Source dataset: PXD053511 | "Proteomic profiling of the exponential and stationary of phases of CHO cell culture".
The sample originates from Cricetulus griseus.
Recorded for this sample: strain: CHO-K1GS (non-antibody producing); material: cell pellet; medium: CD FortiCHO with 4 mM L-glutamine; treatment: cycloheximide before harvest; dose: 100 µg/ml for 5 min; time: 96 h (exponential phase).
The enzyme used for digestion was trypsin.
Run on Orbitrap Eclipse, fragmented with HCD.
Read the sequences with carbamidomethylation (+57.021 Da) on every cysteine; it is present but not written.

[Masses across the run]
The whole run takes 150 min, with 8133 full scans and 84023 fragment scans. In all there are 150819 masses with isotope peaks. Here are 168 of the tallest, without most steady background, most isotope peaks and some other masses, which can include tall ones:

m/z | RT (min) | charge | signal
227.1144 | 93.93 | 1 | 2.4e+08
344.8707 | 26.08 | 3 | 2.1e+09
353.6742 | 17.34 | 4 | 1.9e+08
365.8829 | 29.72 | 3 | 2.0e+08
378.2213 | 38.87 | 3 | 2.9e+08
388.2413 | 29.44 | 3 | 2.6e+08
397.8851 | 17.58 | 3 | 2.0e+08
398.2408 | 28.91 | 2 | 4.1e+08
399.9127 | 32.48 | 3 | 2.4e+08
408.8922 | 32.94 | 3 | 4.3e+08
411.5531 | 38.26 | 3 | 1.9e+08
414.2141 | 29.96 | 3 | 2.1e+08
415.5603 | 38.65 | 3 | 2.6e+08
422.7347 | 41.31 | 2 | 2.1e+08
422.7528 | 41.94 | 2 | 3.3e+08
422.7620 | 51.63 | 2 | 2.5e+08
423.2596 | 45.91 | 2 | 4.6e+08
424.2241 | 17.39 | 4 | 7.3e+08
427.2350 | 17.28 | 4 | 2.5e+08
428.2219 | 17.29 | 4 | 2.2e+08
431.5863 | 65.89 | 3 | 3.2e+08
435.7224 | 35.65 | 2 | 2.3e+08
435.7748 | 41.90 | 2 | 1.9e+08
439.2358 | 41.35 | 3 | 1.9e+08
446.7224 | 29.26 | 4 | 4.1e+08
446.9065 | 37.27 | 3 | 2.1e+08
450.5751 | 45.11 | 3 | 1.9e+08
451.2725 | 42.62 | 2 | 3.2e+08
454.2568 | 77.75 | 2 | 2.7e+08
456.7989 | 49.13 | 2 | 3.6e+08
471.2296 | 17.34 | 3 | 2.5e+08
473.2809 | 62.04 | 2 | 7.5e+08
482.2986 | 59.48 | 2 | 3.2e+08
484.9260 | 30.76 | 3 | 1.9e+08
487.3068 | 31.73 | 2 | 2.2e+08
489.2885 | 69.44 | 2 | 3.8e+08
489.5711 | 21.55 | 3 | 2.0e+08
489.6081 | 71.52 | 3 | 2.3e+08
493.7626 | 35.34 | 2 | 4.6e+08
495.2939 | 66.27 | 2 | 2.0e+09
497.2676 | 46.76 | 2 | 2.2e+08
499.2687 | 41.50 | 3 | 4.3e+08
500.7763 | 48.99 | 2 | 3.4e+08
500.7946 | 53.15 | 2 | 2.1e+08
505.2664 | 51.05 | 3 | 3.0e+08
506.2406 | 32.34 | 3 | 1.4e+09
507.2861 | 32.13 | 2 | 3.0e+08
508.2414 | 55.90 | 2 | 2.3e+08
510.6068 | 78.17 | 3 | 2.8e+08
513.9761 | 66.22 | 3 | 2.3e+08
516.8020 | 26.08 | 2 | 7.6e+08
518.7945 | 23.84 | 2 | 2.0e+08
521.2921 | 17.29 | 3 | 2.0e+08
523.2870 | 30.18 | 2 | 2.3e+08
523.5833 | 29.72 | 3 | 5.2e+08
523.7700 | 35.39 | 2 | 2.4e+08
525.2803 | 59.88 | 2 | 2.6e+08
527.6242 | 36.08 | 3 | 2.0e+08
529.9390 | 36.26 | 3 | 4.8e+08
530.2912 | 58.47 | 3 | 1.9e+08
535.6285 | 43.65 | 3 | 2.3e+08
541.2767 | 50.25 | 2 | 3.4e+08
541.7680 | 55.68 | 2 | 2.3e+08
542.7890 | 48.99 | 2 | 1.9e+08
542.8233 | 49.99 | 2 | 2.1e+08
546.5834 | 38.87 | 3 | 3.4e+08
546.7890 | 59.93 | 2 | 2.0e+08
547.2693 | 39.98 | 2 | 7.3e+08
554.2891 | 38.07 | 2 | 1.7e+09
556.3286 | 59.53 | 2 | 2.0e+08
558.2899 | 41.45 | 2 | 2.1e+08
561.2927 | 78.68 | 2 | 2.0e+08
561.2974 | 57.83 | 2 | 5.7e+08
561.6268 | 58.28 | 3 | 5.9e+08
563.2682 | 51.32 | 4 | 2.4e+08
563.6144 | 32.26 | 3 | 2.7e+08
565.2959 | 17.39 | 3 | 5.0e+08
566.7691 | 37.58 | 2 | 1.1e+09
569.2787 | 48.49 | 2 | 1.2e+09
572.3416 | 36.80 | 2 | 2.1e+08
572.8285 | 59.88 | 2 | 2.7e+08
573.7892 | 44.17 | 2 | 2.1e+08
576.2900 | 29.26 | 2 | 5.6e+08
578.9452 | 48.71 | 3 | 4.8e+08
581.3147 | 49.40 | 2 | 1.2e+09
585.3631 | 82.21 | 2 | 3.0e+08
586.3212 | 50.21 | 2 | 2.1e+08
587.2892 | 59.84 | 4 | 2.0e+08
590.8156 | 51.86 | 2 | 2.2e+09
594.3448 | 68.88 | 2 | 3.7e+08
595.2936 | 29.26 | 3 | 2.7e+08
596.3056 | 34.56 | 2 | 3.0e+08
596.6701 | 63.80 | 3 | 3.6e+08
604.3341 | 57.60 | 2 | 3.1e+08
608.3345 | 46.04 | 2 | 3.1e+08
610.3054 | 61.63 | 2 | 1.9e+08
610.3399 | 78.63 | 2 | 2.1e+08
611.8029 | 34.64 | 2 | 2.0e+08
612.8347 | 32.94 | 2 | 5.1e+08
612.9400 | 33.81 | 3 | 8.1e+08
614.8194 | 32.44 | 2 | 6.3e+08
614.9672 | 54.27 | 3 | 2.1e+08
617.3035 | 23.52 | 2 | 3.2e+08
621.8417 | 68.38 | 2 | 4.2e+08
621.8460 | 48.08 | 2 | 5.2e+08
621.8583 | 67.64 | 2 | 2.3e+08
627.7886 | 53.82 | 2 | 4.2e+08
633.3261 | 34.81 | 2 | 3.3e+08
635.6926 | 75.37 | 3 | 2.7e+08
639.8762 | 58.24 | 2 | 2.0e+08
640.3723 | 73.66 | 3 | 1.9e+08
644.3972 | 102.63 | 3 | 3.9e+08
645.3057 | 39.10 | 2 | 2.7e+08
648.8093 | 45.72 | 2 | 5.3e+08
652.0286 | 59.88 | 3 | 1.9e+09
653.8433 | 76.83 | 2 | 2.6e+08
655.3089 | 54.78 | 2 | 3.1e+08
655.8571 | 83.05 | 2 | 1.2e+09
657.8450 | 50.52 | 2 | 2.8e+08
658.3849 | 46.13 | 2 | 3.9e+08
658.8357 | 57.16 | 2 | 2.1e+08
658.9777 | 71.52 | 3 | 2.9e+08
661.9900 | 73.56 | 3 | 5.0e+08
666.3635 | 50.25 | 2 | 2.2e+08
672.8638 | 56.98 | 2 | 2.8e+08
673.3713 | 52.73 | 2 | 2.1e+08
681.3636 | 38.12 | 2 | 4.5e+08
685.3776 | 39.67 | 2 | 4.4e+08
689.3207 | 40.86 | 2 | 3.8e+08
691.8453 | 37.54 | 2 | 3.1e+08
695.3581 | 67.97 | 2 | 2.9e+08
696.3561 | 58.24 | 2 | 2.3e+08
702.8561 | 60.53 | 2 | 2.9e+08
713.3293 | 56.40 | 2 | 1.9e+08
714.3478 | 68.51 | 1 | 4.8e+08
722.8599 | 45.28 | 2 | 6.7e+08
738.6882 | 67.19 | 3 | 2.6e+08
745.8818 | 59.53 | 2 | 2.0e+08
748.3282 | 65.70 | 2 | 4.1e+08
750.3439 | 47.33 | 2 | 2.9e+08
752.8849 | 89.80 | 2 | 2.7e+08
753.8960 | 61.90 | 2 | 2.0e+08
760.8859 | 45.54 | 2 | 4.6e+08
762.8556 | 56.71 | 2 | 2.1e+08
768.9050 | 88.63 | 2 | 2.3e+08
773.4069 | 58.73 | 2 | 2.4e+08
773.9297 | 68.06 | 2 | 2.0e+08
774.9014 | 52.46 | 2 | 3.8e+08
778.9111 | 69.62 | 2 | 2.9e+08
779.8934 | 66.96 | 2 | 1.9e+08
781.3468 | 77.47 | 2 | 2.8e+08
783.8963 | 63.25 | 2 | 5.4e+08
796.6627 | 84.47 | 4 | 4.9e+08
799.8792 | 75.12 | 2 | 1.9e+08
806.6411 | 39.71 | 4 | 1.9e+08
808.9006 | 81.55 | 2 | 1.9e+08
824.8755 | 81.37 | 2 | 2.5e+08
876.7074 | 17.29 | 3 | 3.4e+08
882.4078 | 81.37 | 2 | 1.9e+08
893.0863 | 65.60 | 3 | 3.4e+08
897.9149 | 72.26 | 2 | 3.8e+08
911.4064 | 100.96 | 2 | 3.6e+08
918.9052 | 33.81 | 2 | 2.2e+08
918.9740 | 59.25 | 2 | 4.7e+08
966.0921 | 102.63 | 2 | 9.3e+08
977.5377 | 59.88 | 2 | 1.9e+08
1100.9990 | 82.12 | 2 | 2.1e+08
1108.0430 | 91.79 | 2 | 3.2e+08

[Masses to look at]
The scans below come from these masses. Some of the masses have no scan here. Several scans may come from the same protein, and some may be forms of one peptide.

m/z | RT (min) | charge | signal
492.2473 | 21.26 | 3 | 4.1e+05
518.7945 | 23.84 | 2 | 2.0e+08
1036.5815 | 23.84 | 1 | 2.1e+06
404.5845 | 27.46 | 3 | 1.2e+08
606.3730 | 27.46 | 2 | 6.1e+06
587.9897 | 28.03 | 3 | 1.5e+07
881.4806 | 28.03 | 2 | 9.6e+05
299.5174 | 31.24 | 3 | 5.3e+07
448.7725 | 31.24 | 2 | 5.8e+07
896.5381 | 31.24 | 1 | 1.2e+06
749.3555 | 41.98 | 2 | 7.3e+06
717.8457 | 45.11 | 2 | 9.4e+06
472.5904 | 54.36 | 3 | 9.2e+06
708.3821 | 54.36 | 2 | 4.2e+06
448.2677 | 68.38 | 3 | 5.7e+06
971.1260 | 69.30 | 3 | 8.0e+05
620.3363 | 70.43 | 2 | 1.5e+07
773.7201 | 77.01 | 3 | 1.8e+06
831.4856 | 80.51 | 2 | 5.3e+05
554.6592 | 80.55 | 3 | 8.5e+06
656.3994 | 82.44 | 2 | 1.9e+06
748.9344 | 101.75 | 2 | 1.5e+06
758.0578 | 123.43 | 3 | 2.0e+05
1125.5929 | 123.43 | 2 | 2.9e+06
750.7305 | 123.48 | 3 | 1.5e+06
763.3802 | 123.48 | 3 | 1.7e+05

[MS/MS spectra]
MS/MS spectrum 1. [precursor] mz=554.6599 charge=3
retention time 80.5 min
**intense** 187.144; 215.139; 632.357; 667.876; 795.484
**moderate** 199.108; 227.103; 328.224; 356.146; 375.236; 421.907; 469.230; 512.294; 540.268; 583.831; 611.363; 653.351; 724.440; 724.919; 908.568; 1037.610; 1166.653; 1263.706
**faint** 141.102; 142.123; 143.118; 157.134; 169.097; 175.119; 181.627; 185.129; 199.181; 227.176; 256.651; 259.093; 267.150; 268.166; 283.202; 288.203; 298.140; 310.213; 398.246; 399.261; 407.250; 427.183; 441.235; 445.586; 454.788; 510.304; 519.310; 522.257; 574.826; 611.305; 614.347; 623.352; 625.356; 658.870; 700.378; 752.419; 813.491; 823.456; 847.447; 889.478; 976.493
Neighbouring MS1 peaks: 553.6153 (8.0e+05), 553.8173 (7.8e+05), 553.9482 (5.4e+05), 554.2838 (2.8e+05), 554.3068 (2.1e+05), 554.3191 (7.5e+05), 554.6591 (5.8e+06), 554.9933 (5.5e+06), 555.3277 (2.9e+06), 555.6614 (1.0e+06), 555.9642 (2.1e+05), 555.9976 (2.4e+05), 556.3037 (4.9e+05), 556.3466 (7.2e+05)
What each peak is: y(1) = 175.12 | y(2) = 288.20 | y(3) = 375.24 | y(4) = 512.29 | y(4)++ = 256.65 | y(5) = 611.36 | y(6) = 724.44 | y(7) = 795.48 | y(7)++ = 398.25 | y(8) = 908.57 | y(8)++ = 454.79 | y(9) = 1037.61 | y(9)++ = 519.31 | y(10) = 1166.65 | y(10)++ = 583.83 | y(11) = 1263.71 | y(11)++ = 632.36 | y(12)++ = 667.88 | y(12)+++ = 445.59 | b(2) = 215.14 | b(3) = 328.22 | b(4) = 399.26 | b(6) = 625.36 | y(9)-H2O++ = 510.30 | y(10)-H2O++ = 574.83 | y(11)-H2O++ = 623.35 | y(12)-H2O++ = 658.87 | b(3)-H2O = 310.21 | a(2) = 187.14 | int. AP-CO = 141.10 | int. IA-CO = 157.13 | int. AP = 169.10 | int. IA = 185.13 | int. PE-CO = 199.11 | int. LI-CO = 199.18 | int. PE = 227.10 | int. LI = 227.18 | int. EE = 259.09 | int. APE = 298.14 | int. PEE = 356.15 | int. APEE = 427.18 | int. PEEL = 469.23 | int. PEELA = 540.27 | int. PEELAL = 653.35
Top hit: TLIAPEELALVHSLR 99%

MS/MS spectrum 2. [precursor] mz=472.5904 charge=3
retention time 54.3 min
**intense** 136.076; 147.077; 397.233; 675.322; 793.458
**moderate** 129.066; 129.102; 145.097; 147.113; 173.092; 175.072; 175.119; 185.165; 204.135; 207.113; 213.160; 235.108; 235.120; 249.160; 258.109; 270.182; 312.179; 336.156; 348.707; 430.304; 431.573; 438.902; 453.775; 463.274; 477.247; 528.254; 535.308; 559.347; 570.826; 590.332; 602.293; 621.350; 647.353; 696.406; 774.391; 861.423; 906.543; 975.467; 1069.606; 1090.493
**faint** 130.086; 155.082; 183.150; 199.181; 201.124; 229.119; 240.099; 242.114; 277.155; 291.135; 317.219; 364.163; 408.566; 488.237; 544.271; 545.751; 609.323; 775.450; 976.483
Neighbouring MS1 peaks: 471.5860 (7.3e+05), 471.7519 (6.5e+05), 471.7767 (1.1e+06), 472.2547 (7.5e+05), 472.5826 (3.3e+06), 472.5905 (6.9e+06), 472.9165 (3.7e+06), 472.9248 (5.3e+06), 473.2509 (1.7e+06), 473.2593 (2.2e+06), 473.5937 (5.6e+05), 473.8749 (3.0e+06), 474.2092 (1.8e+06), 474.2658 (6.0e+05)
What each peak is: y(1) = 147.11 | y(2) = 204.14 | y(3) = 317.22 | y(4) = 430.30 | y(5) = 559.35 | y(6) = 696.41 | y(6)++ = 348.71 | y(7) = 793.46 | y(7)++ = 397.23 | y(8) = 906.54 | y(8)++ = 453.78 | y(9) = 1069.61 | y(9)++ = 535.31 | y(10)++ = 570.83 | y(11)++ = 621.35 | b(2) = 175.07 | y(1)-H2O = 129.10 | y(1)-NH3 = 130.09 | y(7)-H2O = 775.45 | b(3)-H2O = 258.11 | a(2) = 147.08 | int. TA-CO = 145.10 | int. TA-H2O = 155.08 | int. TA = 173.09 | int. AY-CO = 207.11 | int. AY = 235.11 | int. PH = 235.12 | int. YL-CO = 249.16 | int. YL = 277.16 | int. TAY = 336.16 | int. PHE = 364.16 | int. LPHE = 477.25 | int. PHELL = 590.33 | int. PHELLG = 647.35 | imm Y = 136.08
Top hit: SSTAYLPHELLGK 99%
Likely interfering peptide: IVLDNSVFSEHR, 3+, precursor 472.58. Ions: y(1) = 175.12 | b(2) = 213.16 | y(2) = 312.18 | y(4) = 528.25 | y(5) = 675.32 | y(6) = 774.39 | y(7) = 861.42 | y(8) = 975.47 | y(9) = 1090.49

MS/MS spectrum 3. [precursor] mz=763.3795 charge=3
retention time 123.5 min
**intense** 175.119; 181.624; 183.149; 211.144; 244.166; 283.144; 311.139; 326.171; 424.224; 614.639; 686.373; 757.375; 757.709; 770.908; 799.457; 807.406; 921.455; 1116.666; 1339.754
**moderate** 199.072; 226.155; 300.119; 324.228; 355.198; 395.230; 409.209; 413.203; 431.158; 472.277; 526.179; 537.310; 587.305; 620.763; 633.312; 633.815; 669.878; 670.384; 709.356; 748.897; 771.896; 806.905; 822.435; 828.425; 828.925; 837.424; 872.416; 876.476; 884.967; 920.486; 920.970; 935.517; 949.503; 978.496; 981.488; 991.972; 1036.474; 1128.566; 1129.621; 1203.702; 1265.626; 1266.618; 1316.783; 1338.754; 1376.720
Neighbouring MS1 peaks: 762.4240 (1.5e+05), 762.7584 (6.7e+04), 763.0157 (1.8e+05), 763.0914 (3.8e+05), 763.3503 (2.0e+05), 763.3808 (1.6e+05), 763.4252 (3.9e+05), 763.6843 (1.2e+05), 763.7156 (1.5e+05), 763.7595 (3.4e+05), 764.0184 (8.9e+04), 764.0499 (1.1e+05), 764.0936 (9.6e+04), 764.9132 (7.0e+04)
What each peak is: y(2) = 244.17 | y(6) = 709.36 | y(7) = 822.44 | y(8) = 935.52 | y(14)++ = 828.43 | y(15)++ = 884.97 | y(16)++ = 920.49 | y(2)-H2O = 226.16 | b(4)-H2O = 431.16 | precursor-H2O+++ = 757.38 | precursor-NH3+++ = 757.71 | int. LPI = 324.23 | y(14)++ 13C = 828.93
Top hit: EGFDALDPFLPILISNYTPK + a calcium ion in place of two protons (+37.947 Da) (site open) 40%

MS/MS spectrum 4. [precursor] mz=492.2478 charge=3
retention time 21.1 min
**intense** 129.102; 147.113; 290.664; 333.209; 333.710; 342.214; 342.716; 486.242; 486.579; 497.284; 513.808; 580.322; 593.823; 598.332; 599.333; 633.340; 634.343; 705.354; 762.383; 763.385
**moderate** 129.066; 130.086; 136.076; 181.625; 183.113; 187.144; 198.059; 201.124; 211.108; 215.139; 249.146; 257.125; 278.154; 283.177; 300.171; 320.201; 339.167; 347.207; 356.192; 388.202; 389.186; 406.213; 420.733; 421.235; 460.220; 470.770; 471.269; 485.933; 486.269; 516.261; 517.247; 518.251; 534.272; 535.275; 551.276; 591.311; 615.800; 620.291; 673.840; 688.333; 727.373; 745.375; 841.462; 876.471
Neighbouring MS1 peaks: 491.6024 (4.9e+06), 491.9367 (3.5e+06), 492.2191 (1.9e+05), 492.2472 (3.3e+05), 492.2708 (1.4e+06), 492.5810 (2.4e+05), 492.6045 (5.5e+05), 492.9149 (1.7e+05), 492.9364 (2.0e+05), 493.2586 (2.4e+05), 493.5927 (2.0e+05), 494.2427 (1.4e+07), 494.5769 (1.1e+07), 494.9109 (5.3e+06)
What each peak is: y(1) = 147.11 | y(10)++ = 513.81 | y(11)++ = 593.82 | y(12)++ = 673.84 | y(1)-H2O = 129.10 | y(1)-NH3 = 130.09 | y(2)-NH3 = 201.12 | b(11)-H2O++ = 620.29 | precursor-H2O+++ = 486.24 | precursor-NH3+++ = 486.58
Top hit: QCCGARPQVLSAK 90%
Likely interfering peptide: RKPDTIEVQQMK, 3+, precursor 491.60. Ions: y(2) = 278.15 | y(3) = 406.21 | b(4) = 497.28 | y(4) = 534.27 | b(5) = 598.33 | y(5) = 633.34 | y(6) = 762.38

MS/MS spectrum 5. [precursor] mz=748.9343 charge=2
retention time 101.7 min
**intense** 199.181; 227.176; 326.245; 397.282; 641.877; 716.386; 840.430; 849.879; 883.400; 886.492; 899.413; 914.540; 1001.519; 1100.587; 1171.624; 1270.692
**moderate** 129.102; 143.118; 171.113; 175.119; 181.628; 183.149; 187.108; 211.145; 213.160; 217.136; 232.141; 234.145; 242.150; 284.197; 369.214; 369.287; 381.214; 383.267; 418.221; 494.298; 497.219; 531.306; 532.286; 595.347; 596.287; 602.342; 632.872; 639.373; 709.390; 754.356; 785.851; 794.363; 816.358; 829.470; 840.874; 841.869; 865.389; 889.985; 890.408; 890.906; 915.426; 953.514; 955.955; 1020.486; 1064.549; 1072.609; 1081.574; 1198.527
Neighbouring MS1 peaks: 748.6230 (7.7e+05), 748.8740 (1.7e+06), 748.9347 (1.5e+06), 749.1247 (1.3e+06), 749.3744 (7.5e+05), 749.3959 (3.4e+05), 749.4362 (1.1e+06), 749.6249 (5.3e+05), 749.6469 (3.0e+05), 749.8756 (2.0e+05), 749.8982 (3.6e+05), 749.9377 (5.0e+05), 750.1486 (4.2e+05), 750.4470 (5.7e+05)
What each peak is: y(1) = 175.12 | y(2) = 232.14 | y(3) = 418.22 | y(4) = 531.31 | y(5) = 602.34 | y(6) = 716.39 | y(7) = 829.47 | y(8) = 886.49 | y(9) = 1001.52 | y(10) = 1100.59 | y(11) = 1171.62 | y(12) = 1270.69 | b(2) = 227.18 | b(3) = 326.25 | b(4) = 397.28 | a(2) = 199.18 | a(4) = 369.29 | int. VA-CO = 143.12 | int. VA = 171.11 | int. LV = 213.16 | int. LVA = 284.20 | int. LVAV = 383.27
Top hit: LLVAVDGINALWGR 99%
Likely interfering peptide: LMDHVGTEPSMKEDQVIQLMNTIFSK, 4+, precursor 748.62. Ions: y(2) = 234.15 | y(3) = 381.21 | y(4) = 494.30 | b(4) = 497.22 | y(5) = 595.35 | b(5) = 596.29 | y(6) = 709.39 | b(7) = 754.36 | y(7) = 840.43 | b(8) = 883.40 | y(8) = 953.51 | y(9) = 1081.57 | b(11) = 1198.53

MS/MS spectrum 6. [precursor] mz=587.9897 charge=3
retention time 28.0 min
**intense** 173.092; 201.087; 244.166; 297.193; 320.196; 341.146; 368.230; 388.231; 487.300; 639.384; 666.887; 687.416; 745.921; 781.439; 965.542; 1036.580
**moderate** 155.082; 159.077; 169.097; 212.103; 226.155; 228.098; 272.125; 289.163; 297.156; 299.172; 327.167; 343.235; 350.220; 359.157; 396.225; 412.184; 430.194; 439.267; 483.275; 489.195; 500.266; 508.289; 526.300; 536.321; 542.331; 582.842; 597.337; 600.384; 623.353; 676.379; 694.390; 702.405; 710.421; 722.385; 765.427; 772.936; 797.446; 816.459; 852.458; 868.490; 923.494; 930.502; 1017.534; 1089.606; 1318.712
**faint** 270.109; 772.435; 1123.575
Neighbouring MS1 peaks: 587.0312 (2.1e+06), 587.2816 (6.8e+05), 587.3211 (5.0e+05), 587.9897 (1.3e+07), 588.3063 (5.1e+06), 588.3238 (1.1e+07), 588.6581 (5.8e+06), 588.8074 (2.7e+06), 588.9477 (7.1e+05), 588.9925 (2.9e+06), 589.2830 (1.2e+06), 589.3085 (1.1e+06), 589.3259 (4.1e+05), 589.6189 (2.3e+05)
What each peak is: y(2) = 244.17 | y(3) = 343.24 | y(5) = 542.33 | y(6) = 639.38 | y(6)++ = 320.20 | y(7) = 710.42 | y(8) = 797.45 | y(9) = 868.49 | y(10) = 965.54 | y(10)++ = 483.28 | y(11) = 1036.58 | y(12)++ = 582.84 | y(14)++ = 666.89 | y(15)++ = 702.41 | y(16)++ = 745.92 | y(17)++ = 781.44 | b(2) = 201.09 | b(3) = 272.13 | b(4) = 359.16 | b(5) = 430.19 | b(13) = 1123.58 | y(2)-H2O = 226.16 | y(17)-H2O++ = 772.44 | b(4)-H2O = 341.15 | b(5)-H2O = 412.18 | a(2) = 173.09 | int. AP = 169.10 | int. PAQ = 297.16 | int. PAK = 297.19 | int. AQV = 299.17 | int. ASAP = 327.17 | int. APAK = 368.23 | int. PAQV = 396.23 | int. PAKAPA = 536.32 | y(17)-H2O++ 13C = 772.94
Top hit: AEASAPAKAPASAPAQVPK 99%
Likely interfering peptide: ASSNESLVVNR, 2+, precursor 588.31. Ions: b(2) = 159.08 | y(2) = 289.16 | y(3) = 388.23 | y(4) = 487.30 | b(5) = 489.20 | y(5) = 600.38 | y(6) = 687.42 | y(7) = 816.46 | y(8) = 930.50 | y(9) = 1017.53

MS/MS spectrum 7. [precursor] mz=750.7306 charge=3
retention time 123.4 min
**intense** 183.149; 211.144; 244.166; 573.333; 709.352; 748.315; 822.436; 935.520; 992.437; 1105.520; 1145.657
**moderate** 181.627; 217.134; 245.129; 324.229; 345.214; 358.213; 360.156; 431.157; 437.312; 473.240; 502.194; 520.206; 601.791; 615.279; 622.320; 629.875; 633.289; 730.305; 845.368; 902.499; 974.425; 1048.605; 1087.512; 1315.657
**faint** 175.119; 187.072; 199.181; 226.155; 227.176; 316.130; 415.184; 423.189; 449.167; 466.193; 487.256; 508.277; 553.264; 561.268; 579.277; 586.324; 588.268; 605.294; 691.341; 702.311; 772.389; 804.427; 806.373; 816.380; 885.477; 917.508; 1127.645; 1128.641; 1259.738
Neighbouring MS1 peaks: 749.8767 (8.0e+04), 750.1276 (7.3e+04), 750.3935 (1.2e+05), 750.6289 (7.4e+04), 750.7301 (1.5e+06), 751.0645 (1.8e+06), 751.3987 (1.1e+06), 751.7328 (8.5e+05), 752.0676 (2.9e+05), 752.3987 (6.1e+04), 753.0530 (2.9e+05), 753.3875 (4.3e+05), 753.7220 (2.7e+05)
What each peak is: y(2) = 244.17 | y(3) = 345.21 | y(4) = 508.28 | y(5) = 622.32 | y(6) = 709.35 | y(7) = 822.44 | y(8) = 935.52 | y(9) = 1048.61 | y(10) = 1145.66 | y(10)++ = 573.33 | y(11)++ = 629.88 | b(2) = 187.07 | b(4) = 449.17 | b(5) = 520.21 | b(6) = 633.29 | b(7) = 748.32 | b(8) = 845.37 | b(9) = 992.44 | b(10) = 1105.52 | b(12) = 1315.66 | y(2)-H2O = 226.16 | y(5)-NH3 = 605.29 | y(6)-H2O = 691.34 | y(7)-H2O = 804.43 | y(8)-H2O = 917.51 | y(10)-H2O = 1127.65 | y(10)-NH3 = 1128.64 | b(3)-H2O = 316.13 | b(4)-H2O = 431.16 | b(5)-H2O = 502.19 | b(6)-H2O = 615.28 | b(7)-H2O = 730.31 | b(9)-H2O = 974.43 | b(10)-H2O = 1087.51 | int. LP-CO = 183.15 | int. IL-CO = 199.18 | int. LP = 211.14 | int. PF-CO = 217.13 | int. IL = 227.18 | int. PF = 245.13 | int. LPI = 324.23 | int. PFL = 358.21 | int. DPF = 360.16 | int. DALD = 415.18 | int. LPIL = 437.31 | int. SNYT = 466.19 | int. LDPF = 473.24
Top hit: EGFDALDPFLPILISNYTPK 99%

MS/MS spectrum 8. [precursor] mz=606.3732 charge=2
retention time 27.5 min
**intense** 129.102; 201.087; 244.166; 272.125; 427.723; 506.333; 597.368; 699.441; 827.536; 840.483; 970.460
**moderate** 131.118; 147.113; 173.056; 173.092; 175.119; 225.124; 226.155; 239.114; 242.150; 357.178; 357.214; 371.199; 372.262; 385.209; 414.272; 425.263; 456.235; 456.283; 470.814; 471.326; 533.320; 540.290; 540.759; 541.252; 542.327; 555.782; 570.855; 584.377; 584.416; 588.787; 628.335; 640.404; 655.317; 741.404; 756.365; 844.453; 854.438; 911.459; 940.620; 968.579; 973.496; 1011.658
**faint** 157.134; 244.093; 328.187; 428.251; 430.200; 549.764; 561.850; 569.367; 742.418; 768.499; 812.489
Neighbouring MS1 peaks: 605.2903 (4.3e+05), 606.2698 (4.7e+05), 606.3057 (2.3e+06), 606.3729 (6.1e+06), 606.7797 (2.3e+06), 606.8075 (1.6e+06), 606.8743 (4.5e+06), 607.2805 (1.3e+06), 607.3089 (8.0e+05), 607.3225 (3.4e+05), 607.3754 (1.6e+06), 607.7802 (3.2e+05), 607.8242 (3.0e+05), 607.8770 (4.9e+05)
What each peak is: y(1) = 147.11 | y(2) = 244.17 | y(3) = 372.26 | y(4) = 471.33 | y(5) = 584.42 | y(6) = 699.44 | y(7) = 827.54 | y(7)++ = 414.27 | y(8) = 940.62 | y(8)++ = 470.81 | y(9) = 1011.66 | y(9)++ = 506.33 | y(10)++ = 570.86 | b(2) = 201.09 | b(3) = 272.13 | b(4) = 385.21 | b(6) = 628.34 | b(8) = 840.48 | b(9) = 968.58 | b(10)++ = 533.32 | y(1)-H2O = 129.10 | y(2)-H2O = 226.16 | y(10)-H2O++ = 561.85 | a(2) = 173.09 | a(4) = 357.21 | a(8) = 812.49 | precursor-H2O++ = 597.37 | int. DLV = 328.19 | int. AIKD = 428.25 | int. KDLV = 456.28
Top hit: AEAIKDLVKPK 99%

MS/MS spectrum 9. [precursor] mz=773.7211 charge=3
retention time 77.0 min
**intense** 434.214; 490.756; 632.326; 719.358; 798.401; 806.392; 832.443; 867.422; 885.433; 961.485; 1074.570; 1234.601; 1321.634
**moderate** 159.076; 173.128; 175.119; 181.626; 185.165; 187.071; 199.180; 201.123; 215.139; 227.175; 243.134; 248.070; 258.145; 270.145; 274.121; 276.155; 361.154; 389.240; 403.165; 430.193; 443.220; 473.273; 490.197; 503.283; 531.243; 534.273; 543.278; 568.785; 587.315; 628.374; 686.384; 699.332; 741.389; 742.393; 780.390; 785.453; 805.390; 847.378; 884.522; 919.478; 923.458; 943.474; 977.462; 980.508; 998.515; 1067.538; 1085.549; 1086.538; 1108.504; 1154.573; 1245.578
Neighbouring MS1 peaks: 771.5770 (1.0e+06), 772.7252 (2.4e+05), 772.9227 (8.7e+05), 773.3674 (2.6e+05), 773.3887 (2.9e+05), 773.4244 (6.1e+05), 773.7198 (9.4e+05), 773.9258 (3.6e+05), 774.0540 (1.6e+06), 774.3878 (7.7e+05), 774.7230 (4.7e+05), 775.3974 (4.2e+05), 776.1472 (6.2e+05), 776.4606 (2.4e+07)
What each peak is: y(2) = 276.16 | y(3) = 389.24 | y(4) = 503.28 | y(5) = 632.33 | y(6) = 719.36 | y(7) = 832.44 | y(8) = 961.49 | y(9) = 1074.57 | y(10) = 1234.60 | y(11) = 1321.63 | b(2) = 187.07 | b(4) = 430.19 | b(5) = 531.24 | b(7) = 699.33 | b(8) = 798.40 | b(9) = 885.43 | b(9)++ = 443.22 | b(10) = 998.52 | b(11) = 1085.55 | b(11)++ = 543.28 | b(12) = 1245.58 | y(2)-H2O = 258.15 | y(8)-H2O = 943.47 | b(8)-H2O = 780.39 | b(9)-H2O = 867.42 | b(9)-H2O++ = 434.21 | b(10)-H2O = 980.51 | b(10)-H2O++ = 490.76 | b(11)-H2O = 1067.54 | b(11)-H2O++ = 534.27 | a(2) = 159.08 | int. SI-CO = 173.13 | int. SI = 201.12 | int. LE-CO = 215.14 | int. LE = 243.13 | int. SC = 248.07 | int. TPA = 270.15 | int. CL = 274.12 | int. ISC = 361.15 | int. CLE = 403.17 | int. SCLE = 490.20
Top hit: DADKTPAVSISCLELSENLEK 99%

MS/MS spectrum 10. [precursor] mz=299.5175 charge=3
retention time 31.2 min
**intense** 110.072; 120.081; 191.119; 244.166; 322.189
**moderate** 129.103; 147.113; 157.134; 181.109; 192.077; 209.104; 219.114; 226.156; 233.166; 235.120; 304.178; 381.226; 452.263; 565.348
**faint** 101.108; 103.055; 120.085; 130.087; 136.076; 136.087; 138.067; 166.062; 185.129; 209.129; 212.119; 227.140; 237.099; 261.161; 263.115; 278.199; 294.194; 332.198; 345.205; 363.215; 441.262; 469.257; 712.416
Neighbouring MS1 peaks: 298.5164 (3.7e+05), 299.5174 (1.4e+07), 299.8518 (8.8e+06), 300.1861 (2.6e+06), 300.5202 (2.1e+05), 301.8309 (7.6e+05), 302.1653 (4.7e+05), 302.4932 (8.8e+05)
What each peak is: y(1) = 147.11 | y(2) = 244.17 | y(3) = 381.23 | y(3)++ = 191.12 | y(4) = 452.26 | y(5) = 565.35 | y(6) = 712.42 | b(2) = 185.13 | b(3) = 332.20 | y(1)-H2O = 129.10 | y(1)-NH3 = 130.09 | y(2)-H2O = 226.16 | y(2)-NH3 = 227.14 | y(3)-H2O = 363.22 | a(2) = 157.13 | int. AH-CO = 181.11 | int. AH = 209.10 | int. AF = 219.11 | int. FI-CO = 233.17 | int. HP = 235.12 | int. FI = 261.16 | int. IAH = 322.19 | int. FIAH = 469.26 | imm K = 101.11 | imm H = 110.07 | imm F = 120.08
Top hit: LAFIAHPK 99%

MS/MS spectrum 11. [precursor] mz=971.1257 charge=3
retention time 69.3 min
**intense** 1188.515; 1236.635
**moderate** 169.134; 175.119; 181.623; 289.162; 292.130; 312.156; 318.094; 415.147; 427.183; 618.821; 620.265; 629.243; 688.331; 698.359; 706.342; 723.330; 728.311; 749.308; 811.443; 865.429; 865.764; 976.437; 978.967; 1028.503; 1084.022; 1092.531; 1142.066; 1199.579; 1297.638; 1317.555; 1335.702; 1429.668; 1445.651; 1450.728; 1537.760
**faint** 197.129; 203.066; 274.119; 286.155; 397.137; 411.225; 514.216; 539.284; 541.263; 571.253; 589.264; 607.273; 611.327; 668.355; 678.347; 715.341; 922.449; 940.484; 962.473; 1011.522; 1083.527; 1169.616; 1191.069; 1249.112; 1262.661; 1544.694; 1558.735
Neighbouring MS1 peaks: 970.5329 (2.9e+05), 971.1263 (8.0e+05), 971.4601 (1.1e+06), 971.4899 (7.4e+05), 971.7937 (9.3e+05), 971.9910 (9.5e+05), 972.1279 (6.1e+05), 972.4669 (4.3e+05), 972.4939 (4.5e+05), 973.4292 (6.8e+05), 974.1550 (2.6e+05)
What each peak is: y(1) = 175.12 | y(2) = 289.16 | y(5) = 620.27 | y(6) = 749.31 | y(8) = 976.44 | y(10) = 1188.52 | y(11) = 1317.56 | y(12) = 1445.65 | y(12)++ = 723.33 | y(13) = 1558.74 | y(17)++ = 978.97 | y(18)++ = 1028.50 | y(19)++ = 1092.53 | y(20)++ = 1142.07 | y(21)++ = 1199.58 | y(22)++ = 1249.11 | y(23)++ = 1297.64 | y(23)+++ = 865.43 | b(2) = 203.07 | b(3) = 318.09 | b(4) = 415.15 | b(5) = 514.22 | b(6) = 629.24 | b(7) = 728.31 | y(19)-H2O++ = 1083.53 | y(19)-NH3++ = 1084.02 | y(21)-NH3++ = 1191.07 | b(4)-H2O = 397.14 | int. PV-CO = 169.13 | int. PV = 197.13 | int. DPV = 312.16 | int. PVDV = 411.23 | int. DDPV = 427.18 | int. PVDVQ = 539.28 | y(23)+++ 13C = 865.76
Top hit: SDDPVDVQVNGNLIKEPDNLESEDNR 99%

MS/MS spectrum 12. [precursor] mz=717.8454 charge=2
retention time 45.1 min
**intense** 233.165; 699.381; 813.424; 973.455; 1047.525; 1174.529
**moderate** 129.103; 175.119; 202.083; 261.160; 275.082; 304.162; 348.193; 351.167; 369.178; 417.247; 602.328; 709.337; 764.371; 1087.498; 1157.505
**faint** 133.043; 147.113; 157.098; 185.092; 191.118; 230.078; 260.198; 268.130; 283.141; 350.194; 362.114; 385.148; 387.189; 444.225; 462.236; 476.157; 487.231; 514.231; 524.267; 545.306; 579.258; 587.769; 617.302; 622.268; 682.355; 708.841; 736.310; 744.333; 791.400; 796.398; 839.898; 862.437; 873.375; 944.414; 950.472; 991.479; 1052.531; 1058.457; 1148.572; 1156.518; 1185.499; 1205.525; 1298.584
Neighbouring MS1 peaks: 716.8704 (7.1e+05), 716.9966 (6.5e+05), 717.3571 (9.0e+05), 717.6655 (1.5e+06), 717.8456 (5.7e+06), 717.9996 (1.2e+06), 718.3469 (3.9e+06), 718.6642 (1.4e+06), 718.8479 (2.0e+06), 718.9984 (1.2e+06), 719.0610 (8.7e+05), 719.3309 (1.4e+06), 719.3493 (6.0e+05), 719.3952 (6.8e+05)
What each peak is: y(1) = 175.12 | y(2) = 304.16 | y(3) = 417.25 | y(4) = 545.31 | y(5) = 602.33 | y(6) = 699.38 | y(6)++ = 350.19 | y(7) = 813.42 | y(8) = 973.46 | y(8)++ = 487.23 | y(9) = 1087.50 | y(10) = 1174.53 | y(10)++ = 587.77 | b(2) = 261.16 | b(3) = 348.19 | b(4) = 462.24 | b(5) = 622.27 | b(6) = 736.31 | y(6)-NH3 = 682.36 | y(7)-NH3 = 796.40 | y(10)-H2O = 1156.52 | y(10)-NH3 = 1157.51 | y(10)-NH3++ = 579.26 | b(4)-H2O = 444.23 | a(2) = 233.17 | precursor-H2O++ = 708.84 | precursor-NH3++ = 709.34 | int. SN = 202.08 | int. NC = 275.08 | int. PGQ = 283.14 | int. SNC = 362.11 | int. SNCN = 476.16 | imm C(cam) = 133.04
Top hit: FLSNCNPGQLER 99%

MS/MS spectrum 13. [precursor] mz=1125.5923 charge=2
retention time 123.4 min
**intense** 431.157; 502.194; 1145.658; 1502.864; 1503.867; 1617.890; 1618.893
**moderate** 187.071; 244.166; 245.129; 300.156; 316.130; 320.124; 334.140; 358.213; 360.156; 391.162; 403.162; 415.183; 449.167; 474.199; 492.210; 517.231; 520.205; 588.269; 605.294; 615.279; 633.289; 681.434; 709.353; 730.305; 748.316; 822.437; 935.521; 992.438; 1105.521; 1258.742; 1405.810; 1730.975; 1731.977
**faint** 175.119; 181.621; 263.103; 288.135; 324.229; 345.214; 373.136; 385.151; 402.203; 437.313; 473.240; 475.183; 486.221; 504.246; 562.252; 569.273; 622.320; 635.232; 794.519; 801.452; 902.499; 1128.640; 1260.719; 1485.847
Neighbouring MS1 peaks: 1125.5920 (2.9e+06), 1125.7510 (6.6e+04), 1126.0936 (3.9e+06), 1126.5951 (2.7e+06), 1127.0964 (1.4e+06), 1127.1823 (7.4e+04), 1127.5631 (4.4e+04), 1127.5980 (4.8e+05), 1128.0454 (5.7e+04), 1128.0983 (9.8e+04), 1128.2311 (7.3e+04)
Same neutral mass as scan 7, in a different charge state and at about the same time. Recurring here: scan 7's b(10), y(2), y(3), y(5), y(6), y(7), y(8) and y(10).
What each peak is: y(2) = 244.17 | y(3) = 345.21 | y(5) = 622.32 | y(6) = 709.35 | y(7) = 822.44 | y(8) = 935.52 | y(10) = 1145.66 | y(11) = 1258.74 | y(12) = 1405.81 | y(13) = 1502.86 | y(14) = 1617.89 | y(15) = 1730.98 | b(2) = 187.07 | b(3) = 334.14 | b(4) = 449.17 | b(5) = 520.21 | b(6) = 633.29 | b(7) = 748.32 | b(9) = 992.44 | b(10) = 1105.52 | y(5)-NH3 = 605.29 | y(10)-NH3 = 1128.64 | y(13)-NH3 = 1485.85 | b(3)-H2O = 316.13 | b(4)-H2O = 431.16 | b(5)-H2O = 502.19 | b(6)-H2O = 615.28 | b(7)-H2O = 730.31 | a(5) = 492.21 | int. PF = 245.13 | int. FD = 263.10 | int. DAL = 300.16 | int. GFD = 320.12 | int. LPI = 324.23 | int. PFL = 358.21 | int. DPF = 360.16 | int. GFDA = 391.16 | int. DALD = 415.18 | int. LPIL = 437.31 | int. LDPF = 473.24 | int. PFLPIL = 681.43 | y(13) 13C = 1503.87 | y(14) 13C = 1618.89 | y(15) 13C = 1731.98
Top hit: EGFDALDPFLPILISNYTPK 99%

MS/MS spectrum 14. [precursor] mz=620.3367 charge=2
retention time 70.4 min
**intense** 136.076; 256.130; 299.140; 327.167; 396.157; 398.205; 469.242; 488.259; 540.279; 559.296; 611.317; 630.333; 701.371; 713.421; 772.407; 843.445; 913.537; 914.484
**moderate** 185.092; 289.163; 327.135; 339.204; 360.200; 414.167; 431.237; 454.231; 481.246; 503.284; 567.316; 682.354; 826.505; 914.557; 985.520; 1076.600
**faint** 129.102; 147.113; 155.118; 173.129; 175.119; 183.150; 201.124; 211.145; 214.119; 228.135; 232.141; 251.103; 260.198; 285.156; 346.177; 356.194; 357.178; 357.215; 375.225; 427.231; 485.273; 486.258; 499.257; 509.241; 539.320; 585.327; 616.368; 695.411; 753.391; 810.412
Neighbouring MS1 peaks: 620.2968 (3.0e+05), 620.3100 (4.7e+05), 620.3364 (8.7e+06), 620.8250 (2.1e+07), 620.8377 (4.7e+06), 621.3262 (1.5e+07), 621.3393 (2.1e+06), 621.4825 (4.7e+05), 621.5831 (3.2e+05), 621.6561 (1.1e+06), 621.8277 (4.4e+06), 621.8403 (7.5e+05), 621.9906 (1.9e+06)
What each peak is: y(1) = 147.11 | y(2) = 260.20 | y(3) = 375.23 | y(4) = 503.28 | y(5) = 616.37 | y(6) = 713.42 | y(6)++ = 357.22 | y(7) = 826.51 | y(8) = 913.54 | y(9) = 1076.60 | b(2) = 327.14 | b(3) = 414.17 | y(1)-H2O = 129.10 | y(4)-H2O = 485.27 | y(4)-NH3 = 486.26 | y(6)-H2O = 695.41 | b(3)-H2O = 396.16 | b(4)-H2O = 509.24 | a(2) = 299.14 | int. PLQ = 339.20 | int. LQD = 357.18 | int. PLQD = 454.23 | int. PLQDL = 567.32 | imm Y = 136.08
Top hit: YYSIPLQDLK 99%

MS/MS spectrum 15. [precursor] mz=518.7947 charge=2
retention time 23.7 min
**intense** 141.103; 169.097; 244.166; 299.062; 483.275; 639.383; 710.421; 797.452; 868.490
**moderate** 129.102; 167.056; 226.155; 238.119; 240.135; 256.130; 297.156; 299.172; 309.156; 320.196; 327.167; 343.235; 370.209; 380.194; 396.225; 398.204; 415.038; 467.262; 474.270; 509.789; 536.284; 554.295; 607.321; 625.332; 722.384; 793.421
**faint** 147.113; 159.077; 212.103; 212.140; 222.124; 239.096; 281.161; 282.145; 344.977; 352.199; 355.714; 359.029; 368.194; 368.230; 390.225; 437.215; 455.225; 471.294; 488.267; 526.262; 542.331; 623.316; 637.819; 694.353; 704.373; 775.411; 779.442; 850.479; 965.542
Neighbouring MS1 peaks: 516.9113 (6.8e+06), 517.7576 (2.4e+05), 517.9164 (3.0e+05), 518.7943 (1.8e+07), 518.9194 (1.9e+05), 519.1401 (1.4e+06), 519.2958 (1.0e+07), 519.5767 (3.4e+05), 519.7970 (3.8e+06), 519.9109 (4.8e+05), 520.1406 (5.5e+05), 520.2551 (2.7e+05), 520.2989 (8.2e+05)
Against scan 6, this peptide measures about 725.37 Da lighter. The peaks in common include scan 6's y(5), y(6), y(6)++, y(7), y(8), y(9), y(10) and y(10)++. Moved by the same mass: that scan's b(13) to 398.20 (b(5) here).
What each peak is: y(1) = 147.11 | y(2) = 244.17 | y(3) = 343.24 | y(4) = 471.29 | y(5) = 542.33 | y(6) = 639.38 | y(6)++ = 320.20 | y(7) = 710.42 | y(7)++ = 355.71 | y(8) = 797.45 | y(9) = 868.49 | y(10) = 965.54 | y(10)++ = 483.28 | b(2) = 169.10 | b(3) = 240.14 | b(4) = 327.17 | b(5) = 398.20 | b(8) = 694.35 | b(9) = 793.42 | y(1)-H2O = 129.10 | y(2)-H2O = 226.16 | y(8)-H2O = 779.44 | y(8)-H2O++ = 390.23 | y(9)-H2O = 850.48 | y(10)-H2O++ = 474.27 | b(3)-H2O = 222.12 | b(4)-H2O = 309.16 | b(5)-H2O = 380.19 | b(9)-H2O = 775.41 | a(2) = 141.10 | a(3) = 212.14 | a(4) = 299.17 | a(5) = 370.21 | precursor-H2O++ = 509.79 | int. AS = 159.08 | int. PAS-H2O = 238.12 | int. PAS = 256.13 | int. PAQ = 297.16 | int. APAQ = 368.19 | int. PAQV = 396.23
Top hit: APASAPAQVPK 99%

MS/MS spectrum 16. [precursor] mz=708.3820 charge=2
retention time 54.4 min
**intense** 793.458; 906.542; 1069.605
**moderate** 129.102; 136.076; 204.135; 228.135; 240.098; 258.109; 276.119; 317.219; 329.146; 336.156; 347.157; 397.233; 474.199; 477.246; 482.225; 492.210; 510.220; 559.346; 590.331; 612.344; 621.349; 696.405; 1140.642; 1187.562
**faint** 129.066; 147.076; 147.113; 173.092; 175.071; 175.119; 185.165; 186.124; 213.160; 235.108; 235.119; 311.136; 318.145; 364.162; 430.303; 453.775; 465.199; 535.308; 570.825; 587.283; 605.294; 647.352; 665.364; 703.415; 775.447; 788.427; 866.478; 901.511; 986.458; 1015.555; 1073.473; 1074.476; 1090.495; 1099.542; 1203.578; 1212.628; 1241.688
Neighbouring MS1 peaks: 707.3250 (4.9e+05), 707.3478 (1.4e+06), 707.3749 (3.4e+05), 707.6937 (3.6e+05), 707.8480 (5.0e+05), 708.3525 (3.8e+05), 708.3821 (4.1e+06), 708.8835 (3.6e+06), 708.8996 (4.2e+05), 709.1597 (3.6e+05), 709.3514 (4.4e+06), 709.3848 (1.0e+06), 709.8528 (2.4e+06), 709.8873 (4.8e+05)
The same neutral mass as scan 2, in a different charge state and at about the same time. The peaks in common include that scan's y(7), y(7)++, y(8), y(8)++, y(9), y(9)++, y(10)++ and y(11)++.
What each peak is: y(1) = 147.11 | y(2) = 204.14 | y(3) = 317.22 | y(4) = 430.30 | y(5) = 559.35 | y(6) = 696.41 | y(7) = 793.46 | y(7)++ = 397.23 | y(8) = 906.54 | y(8)++ = 453.78 | y(9) = 1069.61 | y(9)++ = 535.31 | y(10) = 1140.64 | y(10)++ = 570.83 | y(11) = 1241.69 | y(11)++ = 621.35 | b(2) = 175.07 | b(3) = 276.12 | b(4) = 347.16 | b(5) = 510.22 | b(9) = 986.46 | b(10) = 1099.54 | b(11) = 1212.63 | y(1)-H2O = 129.10 | y(2)-H2O = 186.12 | y(7)-H2O = 775.45 | y(11)-H2O++ = 612.34 | b(3)-H2O = 258.11 | b(4)-H2O = 329.15 | b(5)-H2O = 492.21 | b(6)-H2O = 605.29 | a(2) = 147.08 | a(5) = 482.23 | int. TA = 173.09 | int. AY = 235.11 | int. PH = 235.12 | int. TAY-H2O = 318.15 | int. TAY = 336.16 | int. PHE = 364.16 | int. LPHE = 477.25 | int. PHELL = 590.33 | int. PHELLG = 647.35 | imm Y = 136.08
Top hit: SSTAYLPHELLGK 99%

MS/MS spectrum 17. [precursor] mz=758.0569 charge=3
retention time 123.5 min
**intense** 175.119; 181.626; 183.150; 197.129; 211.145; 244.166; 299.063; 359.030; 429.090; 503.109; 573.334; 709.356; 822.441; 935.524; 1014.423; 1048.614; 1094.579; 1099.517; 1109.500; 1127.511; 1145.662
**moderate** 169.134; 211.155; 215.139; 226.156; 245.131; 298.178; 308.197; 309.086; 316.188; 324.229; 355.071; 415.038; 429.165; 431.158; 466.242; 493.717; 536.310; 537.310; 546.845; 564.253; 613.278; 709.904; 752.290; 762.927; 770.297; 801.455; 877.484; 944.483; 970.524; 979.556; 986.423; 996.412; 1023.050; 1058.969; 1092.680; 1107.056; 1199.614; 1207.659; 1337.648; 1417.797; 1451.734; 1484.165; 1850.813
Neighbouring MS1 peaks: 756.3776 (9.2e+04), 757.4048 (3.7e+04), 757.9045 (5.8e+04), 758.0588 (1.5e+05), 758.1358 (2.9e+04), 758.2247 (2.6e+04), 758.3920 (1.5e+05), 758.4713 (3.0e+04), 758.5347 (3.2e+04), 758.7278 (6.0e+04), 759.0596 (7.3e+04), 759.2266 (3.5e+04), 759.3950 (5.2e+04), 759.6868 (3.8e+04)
What each peak is: y(2) = 244.17 | y(6) = 709.36 | y(7) = 822.44 | y(8) = 935.52 | y(9) = 1048.61 | y(10) = 1145.66 | y(10)++ = 573.33 | b(7) = 770.30 | b(9) = 1014.42 | b(10) = 1127.51 | b(12) = 1337.65 | y(2)-H2O = 226.16 | b(7)-H2O = 752.29 | b(9)-H2O = 996.41 | b(10)-H2O = 1109.50 | a(9) = 986.42 | a(10) = 1099.52 | int. LPI = 324.23
Top hit: EGFDALDPFLPILISNYTPK, carrying a sodium ion in place of a proton (+21.982 Da) at an undetermined site 40%

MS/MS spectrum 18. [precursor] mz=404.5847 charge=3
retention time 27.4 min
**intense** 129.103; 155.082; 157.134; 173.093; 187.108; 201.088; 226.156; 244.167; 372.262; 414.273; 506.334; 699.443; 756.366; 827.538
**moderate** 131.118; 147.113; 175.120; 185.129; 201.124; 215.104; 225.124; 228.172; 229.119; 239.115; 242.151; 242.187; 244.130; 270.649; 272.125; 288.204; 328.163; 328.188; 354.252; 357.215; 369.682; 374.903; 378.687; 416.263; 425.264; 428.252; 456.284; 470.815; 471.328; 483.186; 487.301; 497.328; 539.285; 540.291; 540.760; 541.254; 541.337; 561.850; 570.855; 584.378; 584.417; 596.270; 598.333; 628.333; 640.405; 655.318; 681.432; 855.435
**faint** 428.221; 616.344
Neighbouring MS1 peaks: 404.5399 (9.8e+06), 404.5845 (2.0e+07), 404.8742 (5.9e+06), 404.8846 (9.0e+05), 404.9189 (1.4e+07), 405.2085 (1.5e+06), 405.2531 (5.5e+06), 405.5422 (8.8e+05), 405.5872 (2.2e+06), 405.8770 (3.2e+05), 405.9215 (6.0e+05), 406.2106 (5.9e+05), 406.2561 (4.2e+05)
Same neutral mass as scan 8, in a different charge state and at about the same time. The peaks in common include scan 8's y(4), y(5), y(6), y(7), y(7)++, y(8)++, y(9)++ and y(10)++.
What each peak is: y(1) = 147.11 | y(2) = 244.17 | y(3) = 372.26 | y(4) = 471.33 | y(5) = 584.42 | y(6) = 699.44 | y(7) = 827.54 | y(7)++ = 414.27 | y(8)++ = 470.82 | y(9)++ = 506.33 | y(10)++ = 570.86 | b(2) = 201.09 | b(3) = 272.13 | b(6) = 628.33 | y(1)-H2O = 129.10 | y(2)-H2O = 226.16 | y(3)-H2O = 354.25 | y(6)-H2O = 681.43 | y(9)-H2O++ = 497.33 | y(10)-H2O++ = 561.85 | a(2) = 173.09 | a(3) = 244.13 | int. AI-CO = 157.13 | int. AI = 185.13 | int. DL-CO = 201.12 | int. VK = 228.17 | int. DL = 229.12 | int. IK = 242.19 | int. DLV = 328.19 | int. IKD = 357.22 | int. AIKD = 428.25 | int. KDLV = 456.28
Top hit: AEAIKDLVKPK 99%
Likely interfering peptide: THEDIEAQIR, 3+, precursor 404.54. Ions: y(1) = 175.12 | b(2) = 239.12 | y(2) = 288.20 | y(3) = 416.26 | b(4) = 483.19 | y(4) = 487.30 | b(5) = 596.27 | y(5) = 616.34

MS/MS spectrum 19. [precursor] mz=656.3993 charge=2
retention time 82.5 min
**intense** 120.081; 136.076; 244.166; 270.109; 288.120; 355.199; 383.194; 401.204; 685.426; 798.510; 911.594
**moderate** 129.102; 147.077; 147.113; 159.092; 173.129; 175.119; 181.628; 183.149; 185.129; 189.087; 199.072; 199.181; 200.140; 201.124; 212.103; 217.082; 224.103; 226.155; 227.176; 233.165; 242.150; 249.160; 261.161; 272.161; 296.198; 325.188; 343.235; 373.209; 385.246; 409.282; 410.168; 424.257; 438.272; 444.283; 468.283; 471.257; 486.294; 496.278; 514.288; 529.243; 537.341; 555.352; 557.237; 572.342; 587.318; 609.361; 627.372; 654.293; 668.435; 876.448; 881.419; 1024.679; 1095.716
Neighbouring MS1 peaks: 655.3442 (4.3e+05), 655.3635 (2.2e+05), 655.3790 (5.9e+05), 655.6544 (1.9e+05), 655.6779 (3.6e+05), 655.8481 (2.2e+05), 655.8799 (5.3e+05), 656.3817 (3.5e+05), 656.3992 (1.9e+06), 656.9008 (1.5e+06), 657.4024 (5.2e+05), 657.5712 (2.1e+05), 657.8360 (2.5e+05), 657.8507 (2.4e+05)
What each peak is: y(1) = 147.11 | y(2) = 244.17 | y(3) = 343.24 | y(4) = 444.28 | y(5) = 572.34 | y(6) = 685.43 | y(7) = 798.51 | y(8) = 911.59 | y(9) = 1024.68 | y(10) = 1095.72 | b(2) = 217.08 | b(3) = 288.12 | b(4) = 401.20 | b(5) = 514.29 | b(6) = 627.37 | y(1)-H2O = 129.10 | y(2)-H2O = 226.16 | b(2)-H2O = 199.07 | b(3)-H2O = 270.11 | b(4)-H2O = 383.19 | b(5)-H2O = 496.28 | b(6)-H2O = 609.36 | a(2) = 189.09 | a(4) = 373.21 | a(5) = 486.29 | int. TV-CO = 173.13 | int. AL = 185.13 | int. LI-CO = 199.18 | int. TV = 201.12 | int. LI = 227.18 | int. LQ = 242.15 | int. SAL = 272.16 | int. SALI = 385.25
Top hit: ESALILLQTVPK 99%

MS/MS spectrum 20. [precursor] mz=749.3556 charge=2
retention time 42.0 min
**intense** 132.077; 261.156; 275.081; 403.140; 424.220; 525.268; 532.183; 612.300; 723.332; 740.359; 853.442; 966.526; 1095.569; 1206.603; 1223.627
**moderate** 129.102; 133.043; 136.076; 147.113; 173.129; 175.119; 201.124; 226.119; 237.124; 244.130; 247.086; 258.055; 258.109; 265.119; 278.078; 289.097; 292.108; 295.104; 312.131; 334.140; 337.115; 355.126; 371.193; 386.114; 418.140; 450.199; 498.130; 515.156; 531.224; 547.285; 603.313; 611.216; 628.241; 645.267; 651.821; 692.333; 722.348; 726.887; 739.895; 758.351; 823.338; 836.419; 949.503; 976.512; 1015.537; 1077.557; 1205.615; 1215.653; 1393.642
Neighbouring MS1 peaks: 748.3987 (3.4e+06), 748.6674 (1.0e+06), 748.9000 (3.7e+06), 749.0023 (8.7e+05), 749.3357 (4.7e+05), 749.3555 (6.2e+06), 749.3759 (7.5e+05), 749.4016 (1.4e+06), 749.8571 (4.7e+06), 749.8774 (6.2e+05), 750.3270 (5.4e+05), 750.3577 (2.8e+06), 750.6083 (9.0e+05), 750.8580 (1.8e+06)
What each peak is: y(1) = 147.11 | y(2) = 261.16 | y(3) = 424.22 | y(4) = 525.27 | y(5) = 612.30 | y(6) = 740.36 | y(7) = 853.44 | y(8) = 966.53 | y(9) = 1095.57 | y(10) = 1223.63 | y(11)++ = 692.33 | b(2) = 275.08 | b(3) = 403.14 | b(4) = 532.18 | b(5) = 645.27 | b(6) = 758.35 | y(1)-H2O = 129.10 | y(2)-NH3 = 244.13 | y(6)-H2O = 722.35 | y(6)-NH3 = 723.33 | y(7)-NH3 = 836.42 | y(8)-NH3 = 949.50 | y(9)-H2O = 1077.56 | y(10)-H2O = 1205.62 | y(10)-NH3 = 1206.60 | y(10)-H2O++ = 603.31 | b(2)-NH3 = 258.06 | b(3)-NH3 = 386.11 | b(4)-NH3 = 515.16 | b(5)-NH3 = 628.24 | a(2) = 247.09 | int. TY-CO = 237.12 | int. QE = 258.11 | int. TY = 265.12 | int. CQ = 289.10 | int. QEL = 371.19 | int. CQE = 418.14 | int. CQEL = 531.22 | imm C(cam) = 133.04 | imm Y = 136.08
Top hit: NCQELLQSTYNK 99%

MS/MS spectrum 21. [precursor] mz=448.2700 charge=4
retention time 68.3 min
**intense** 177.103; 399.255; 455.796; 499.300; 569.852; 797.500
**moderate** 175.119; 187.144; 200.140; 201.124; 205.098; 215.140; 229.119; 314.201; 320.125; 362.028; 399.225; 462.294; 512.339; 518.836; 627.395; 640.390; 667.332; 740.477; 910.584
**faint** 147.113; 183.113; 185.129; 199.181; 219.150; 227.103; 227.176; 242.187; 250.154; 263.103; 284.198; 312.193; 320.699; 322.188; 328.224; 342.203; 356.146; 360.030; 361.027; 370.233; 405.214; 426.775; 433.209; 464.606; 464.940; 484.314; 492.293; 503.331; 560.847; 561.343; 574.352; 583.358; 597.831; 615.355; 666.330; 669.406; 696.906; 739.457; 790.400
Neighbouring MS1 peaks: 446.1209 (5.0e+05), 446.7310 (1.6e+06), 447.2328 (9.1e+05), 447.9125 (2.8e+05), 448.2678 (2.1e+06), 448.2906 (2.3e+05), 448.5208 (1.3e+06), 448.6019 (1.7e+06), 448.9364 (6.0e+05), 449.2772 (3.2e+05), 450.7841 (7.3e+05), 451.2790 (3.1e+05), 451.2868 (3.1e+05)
Relative to scan 1, this peptide measures about 128.09 Da heavier. Recurring here: scan 1's b(2) and b(3). Moved by the same mass, divided by the ion's charge: scan 1's y(3) to 503.33 (y(4) here), y(4) to 640.39 (y(5) here), y(4)++ to 320.70 (y(5)++ here), y(5) to 739.46 (y(6) here), y(7)++ to 462.29 (y(8)++ here).
What each peak is: y(1) = 147.11 | y(4) = 503.33 | y(5) = 640.39 | y(5)++ = 320.70 | y(6) = 739.46 | y(6)++ = 370.23 | y(7)++ = 426.78 | y(8)++ = 462.29 | y(9)++ = 518.84 | y(10)++ = 583.36 | y(12)+++ = 464.61 | b(2) = 215.14 | b(3) = 328.22 | y(3)-NH3++ = 200.14 | y(10)-H2O++ = 574.35 | a(2) = 187.14 | y(12)+++ 13C = 464.94
Top hit: TLIAPEELALVHSLRK 90%
Likely interfering peptide: GFDILGIKPVQR, 3+, precursor 448.27. Ions: y(1) = 175.12 | b(2) = 205.10 | b(3) = 320.13 | b(4) = 433.21 | y(4) = 499.30 | y(5) = 627.40 | y(6) = 740.48 | y(7) = 797.50 | y(8) = 910.58

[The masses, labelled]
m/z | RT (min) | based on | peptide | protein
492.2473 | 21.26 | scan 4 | QCCGARPQVLSAK | Slc30a1
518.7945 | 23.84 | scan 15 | APASAPAQVPK | Large ribosomal subunit protein eL29 (A0A061I857)
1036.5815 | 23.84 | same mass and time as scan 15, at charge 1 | APASAPAQVPK | Large ribosomal subunit protein eL29 (A0A061I857)
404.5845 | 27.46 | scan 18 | AEAIKDLVKPK | Large ribosomal subunit protein eL29 (A0A061I857)
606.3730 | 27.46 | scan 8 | AEAIKDLVKPK | Large ribosomal subunit protein eL29 (A0A061I857)
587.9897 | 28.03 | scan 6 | AEASAPAKAPASAPAQVPK | Large ribosomal subunit protein eL29 (A0A061I857)
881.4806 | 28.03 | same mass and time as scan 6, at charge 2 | AEASAPAKAPASAPAQVPK | Large ribosomal subunit protein eL29 (A0A061I857)
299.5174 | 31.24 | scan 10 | LAFIAHPK | Large ribosomal subunit protein eL29 (A0A061I857)
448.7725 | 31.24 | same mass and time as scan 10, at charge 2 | LAFIAHPK | Large ribosomal subunit protein eL29 (A0A061I857)
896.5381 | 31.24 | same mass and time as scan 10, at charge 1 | LAFIAHPK | Large ribosomal subunit protein eL29 (A0A061I857)
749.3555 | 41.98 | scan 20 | NCQELLQSTYNK | Dap3
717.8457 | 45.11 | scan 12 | FLSNCNPGQLER | Dap3
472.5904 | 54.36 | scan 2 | SSTAYLPHELLGK | Dap3
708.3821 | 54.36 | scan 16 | SSTAYLPHELLGK | Dap3
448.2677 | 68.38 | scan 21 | TLIAPEELALVHSLRK | Dap3
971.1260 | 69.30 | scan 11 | SDDPVDVQVNGNLIKEPDNLESEDNR | Slc30a1
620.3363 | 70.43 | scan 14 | YYSIPLQDLK | Dap3
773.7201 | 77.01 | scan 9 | DADKTPAVSISCLELSENLEK | Slc30a1
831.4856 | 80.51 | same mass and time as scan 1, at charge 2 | TLIAPEELALVHSLR | Dap3
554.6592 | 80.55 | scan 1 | TLIAPEELALVHSLR | Dap3
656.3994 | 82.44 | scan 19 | ESALILLQTVPK | Slc30a1
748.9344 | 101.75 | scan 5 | LLVAVDGINALWGR | Dap3
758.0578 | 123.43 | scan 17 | EGFDALDPFLPILISNYTPK, carrying a sodium ion in place of a proton (+21.982 Da) at an undetermined site (only a guess) | Dap3, if the peptide is right
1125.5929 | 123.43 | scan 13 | EGFDALDPFLPILISNYTPK | Dap3
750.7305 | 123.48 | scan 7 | EGFDALDPFLPILISNYTPK | Dap3
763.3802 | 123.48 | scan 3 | EGFDALDPFLPILISNYTPK + a calcium ion in place of two protons (+37.947 Da) (site open) (only a guess) | Dap3, if the peptide is right

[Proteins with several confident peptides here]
- Scans 1, 2, 5, 7, 12, 13, 14, 16, 20 and 21: 8 peptides of Small ribosomal subunit protein mS29 (Dap3, G3HC35). These scans cover residues 60-69, 157-168, 251-264, 273-288, 312-344 and 375-386 of its 391 residues. Scans 3 and 17 may belong here too.
- Scans 4, 9, 11 and 19: 4 peptides of Zinc transporter 1 isoform X2 (Slc30a1, A0A9J7FZL3). These scans cover residues 208-233, 332-343 and 439-472 of its 502 residues.
- Scans 6, 8, 10, 15 and 18: 4 peptides of Large ribosomal subunit protein eL29 (H671_4g12093, A0A061I857). These scans cover residues 513-523, 540-547 and 573-591 of its 600 residues.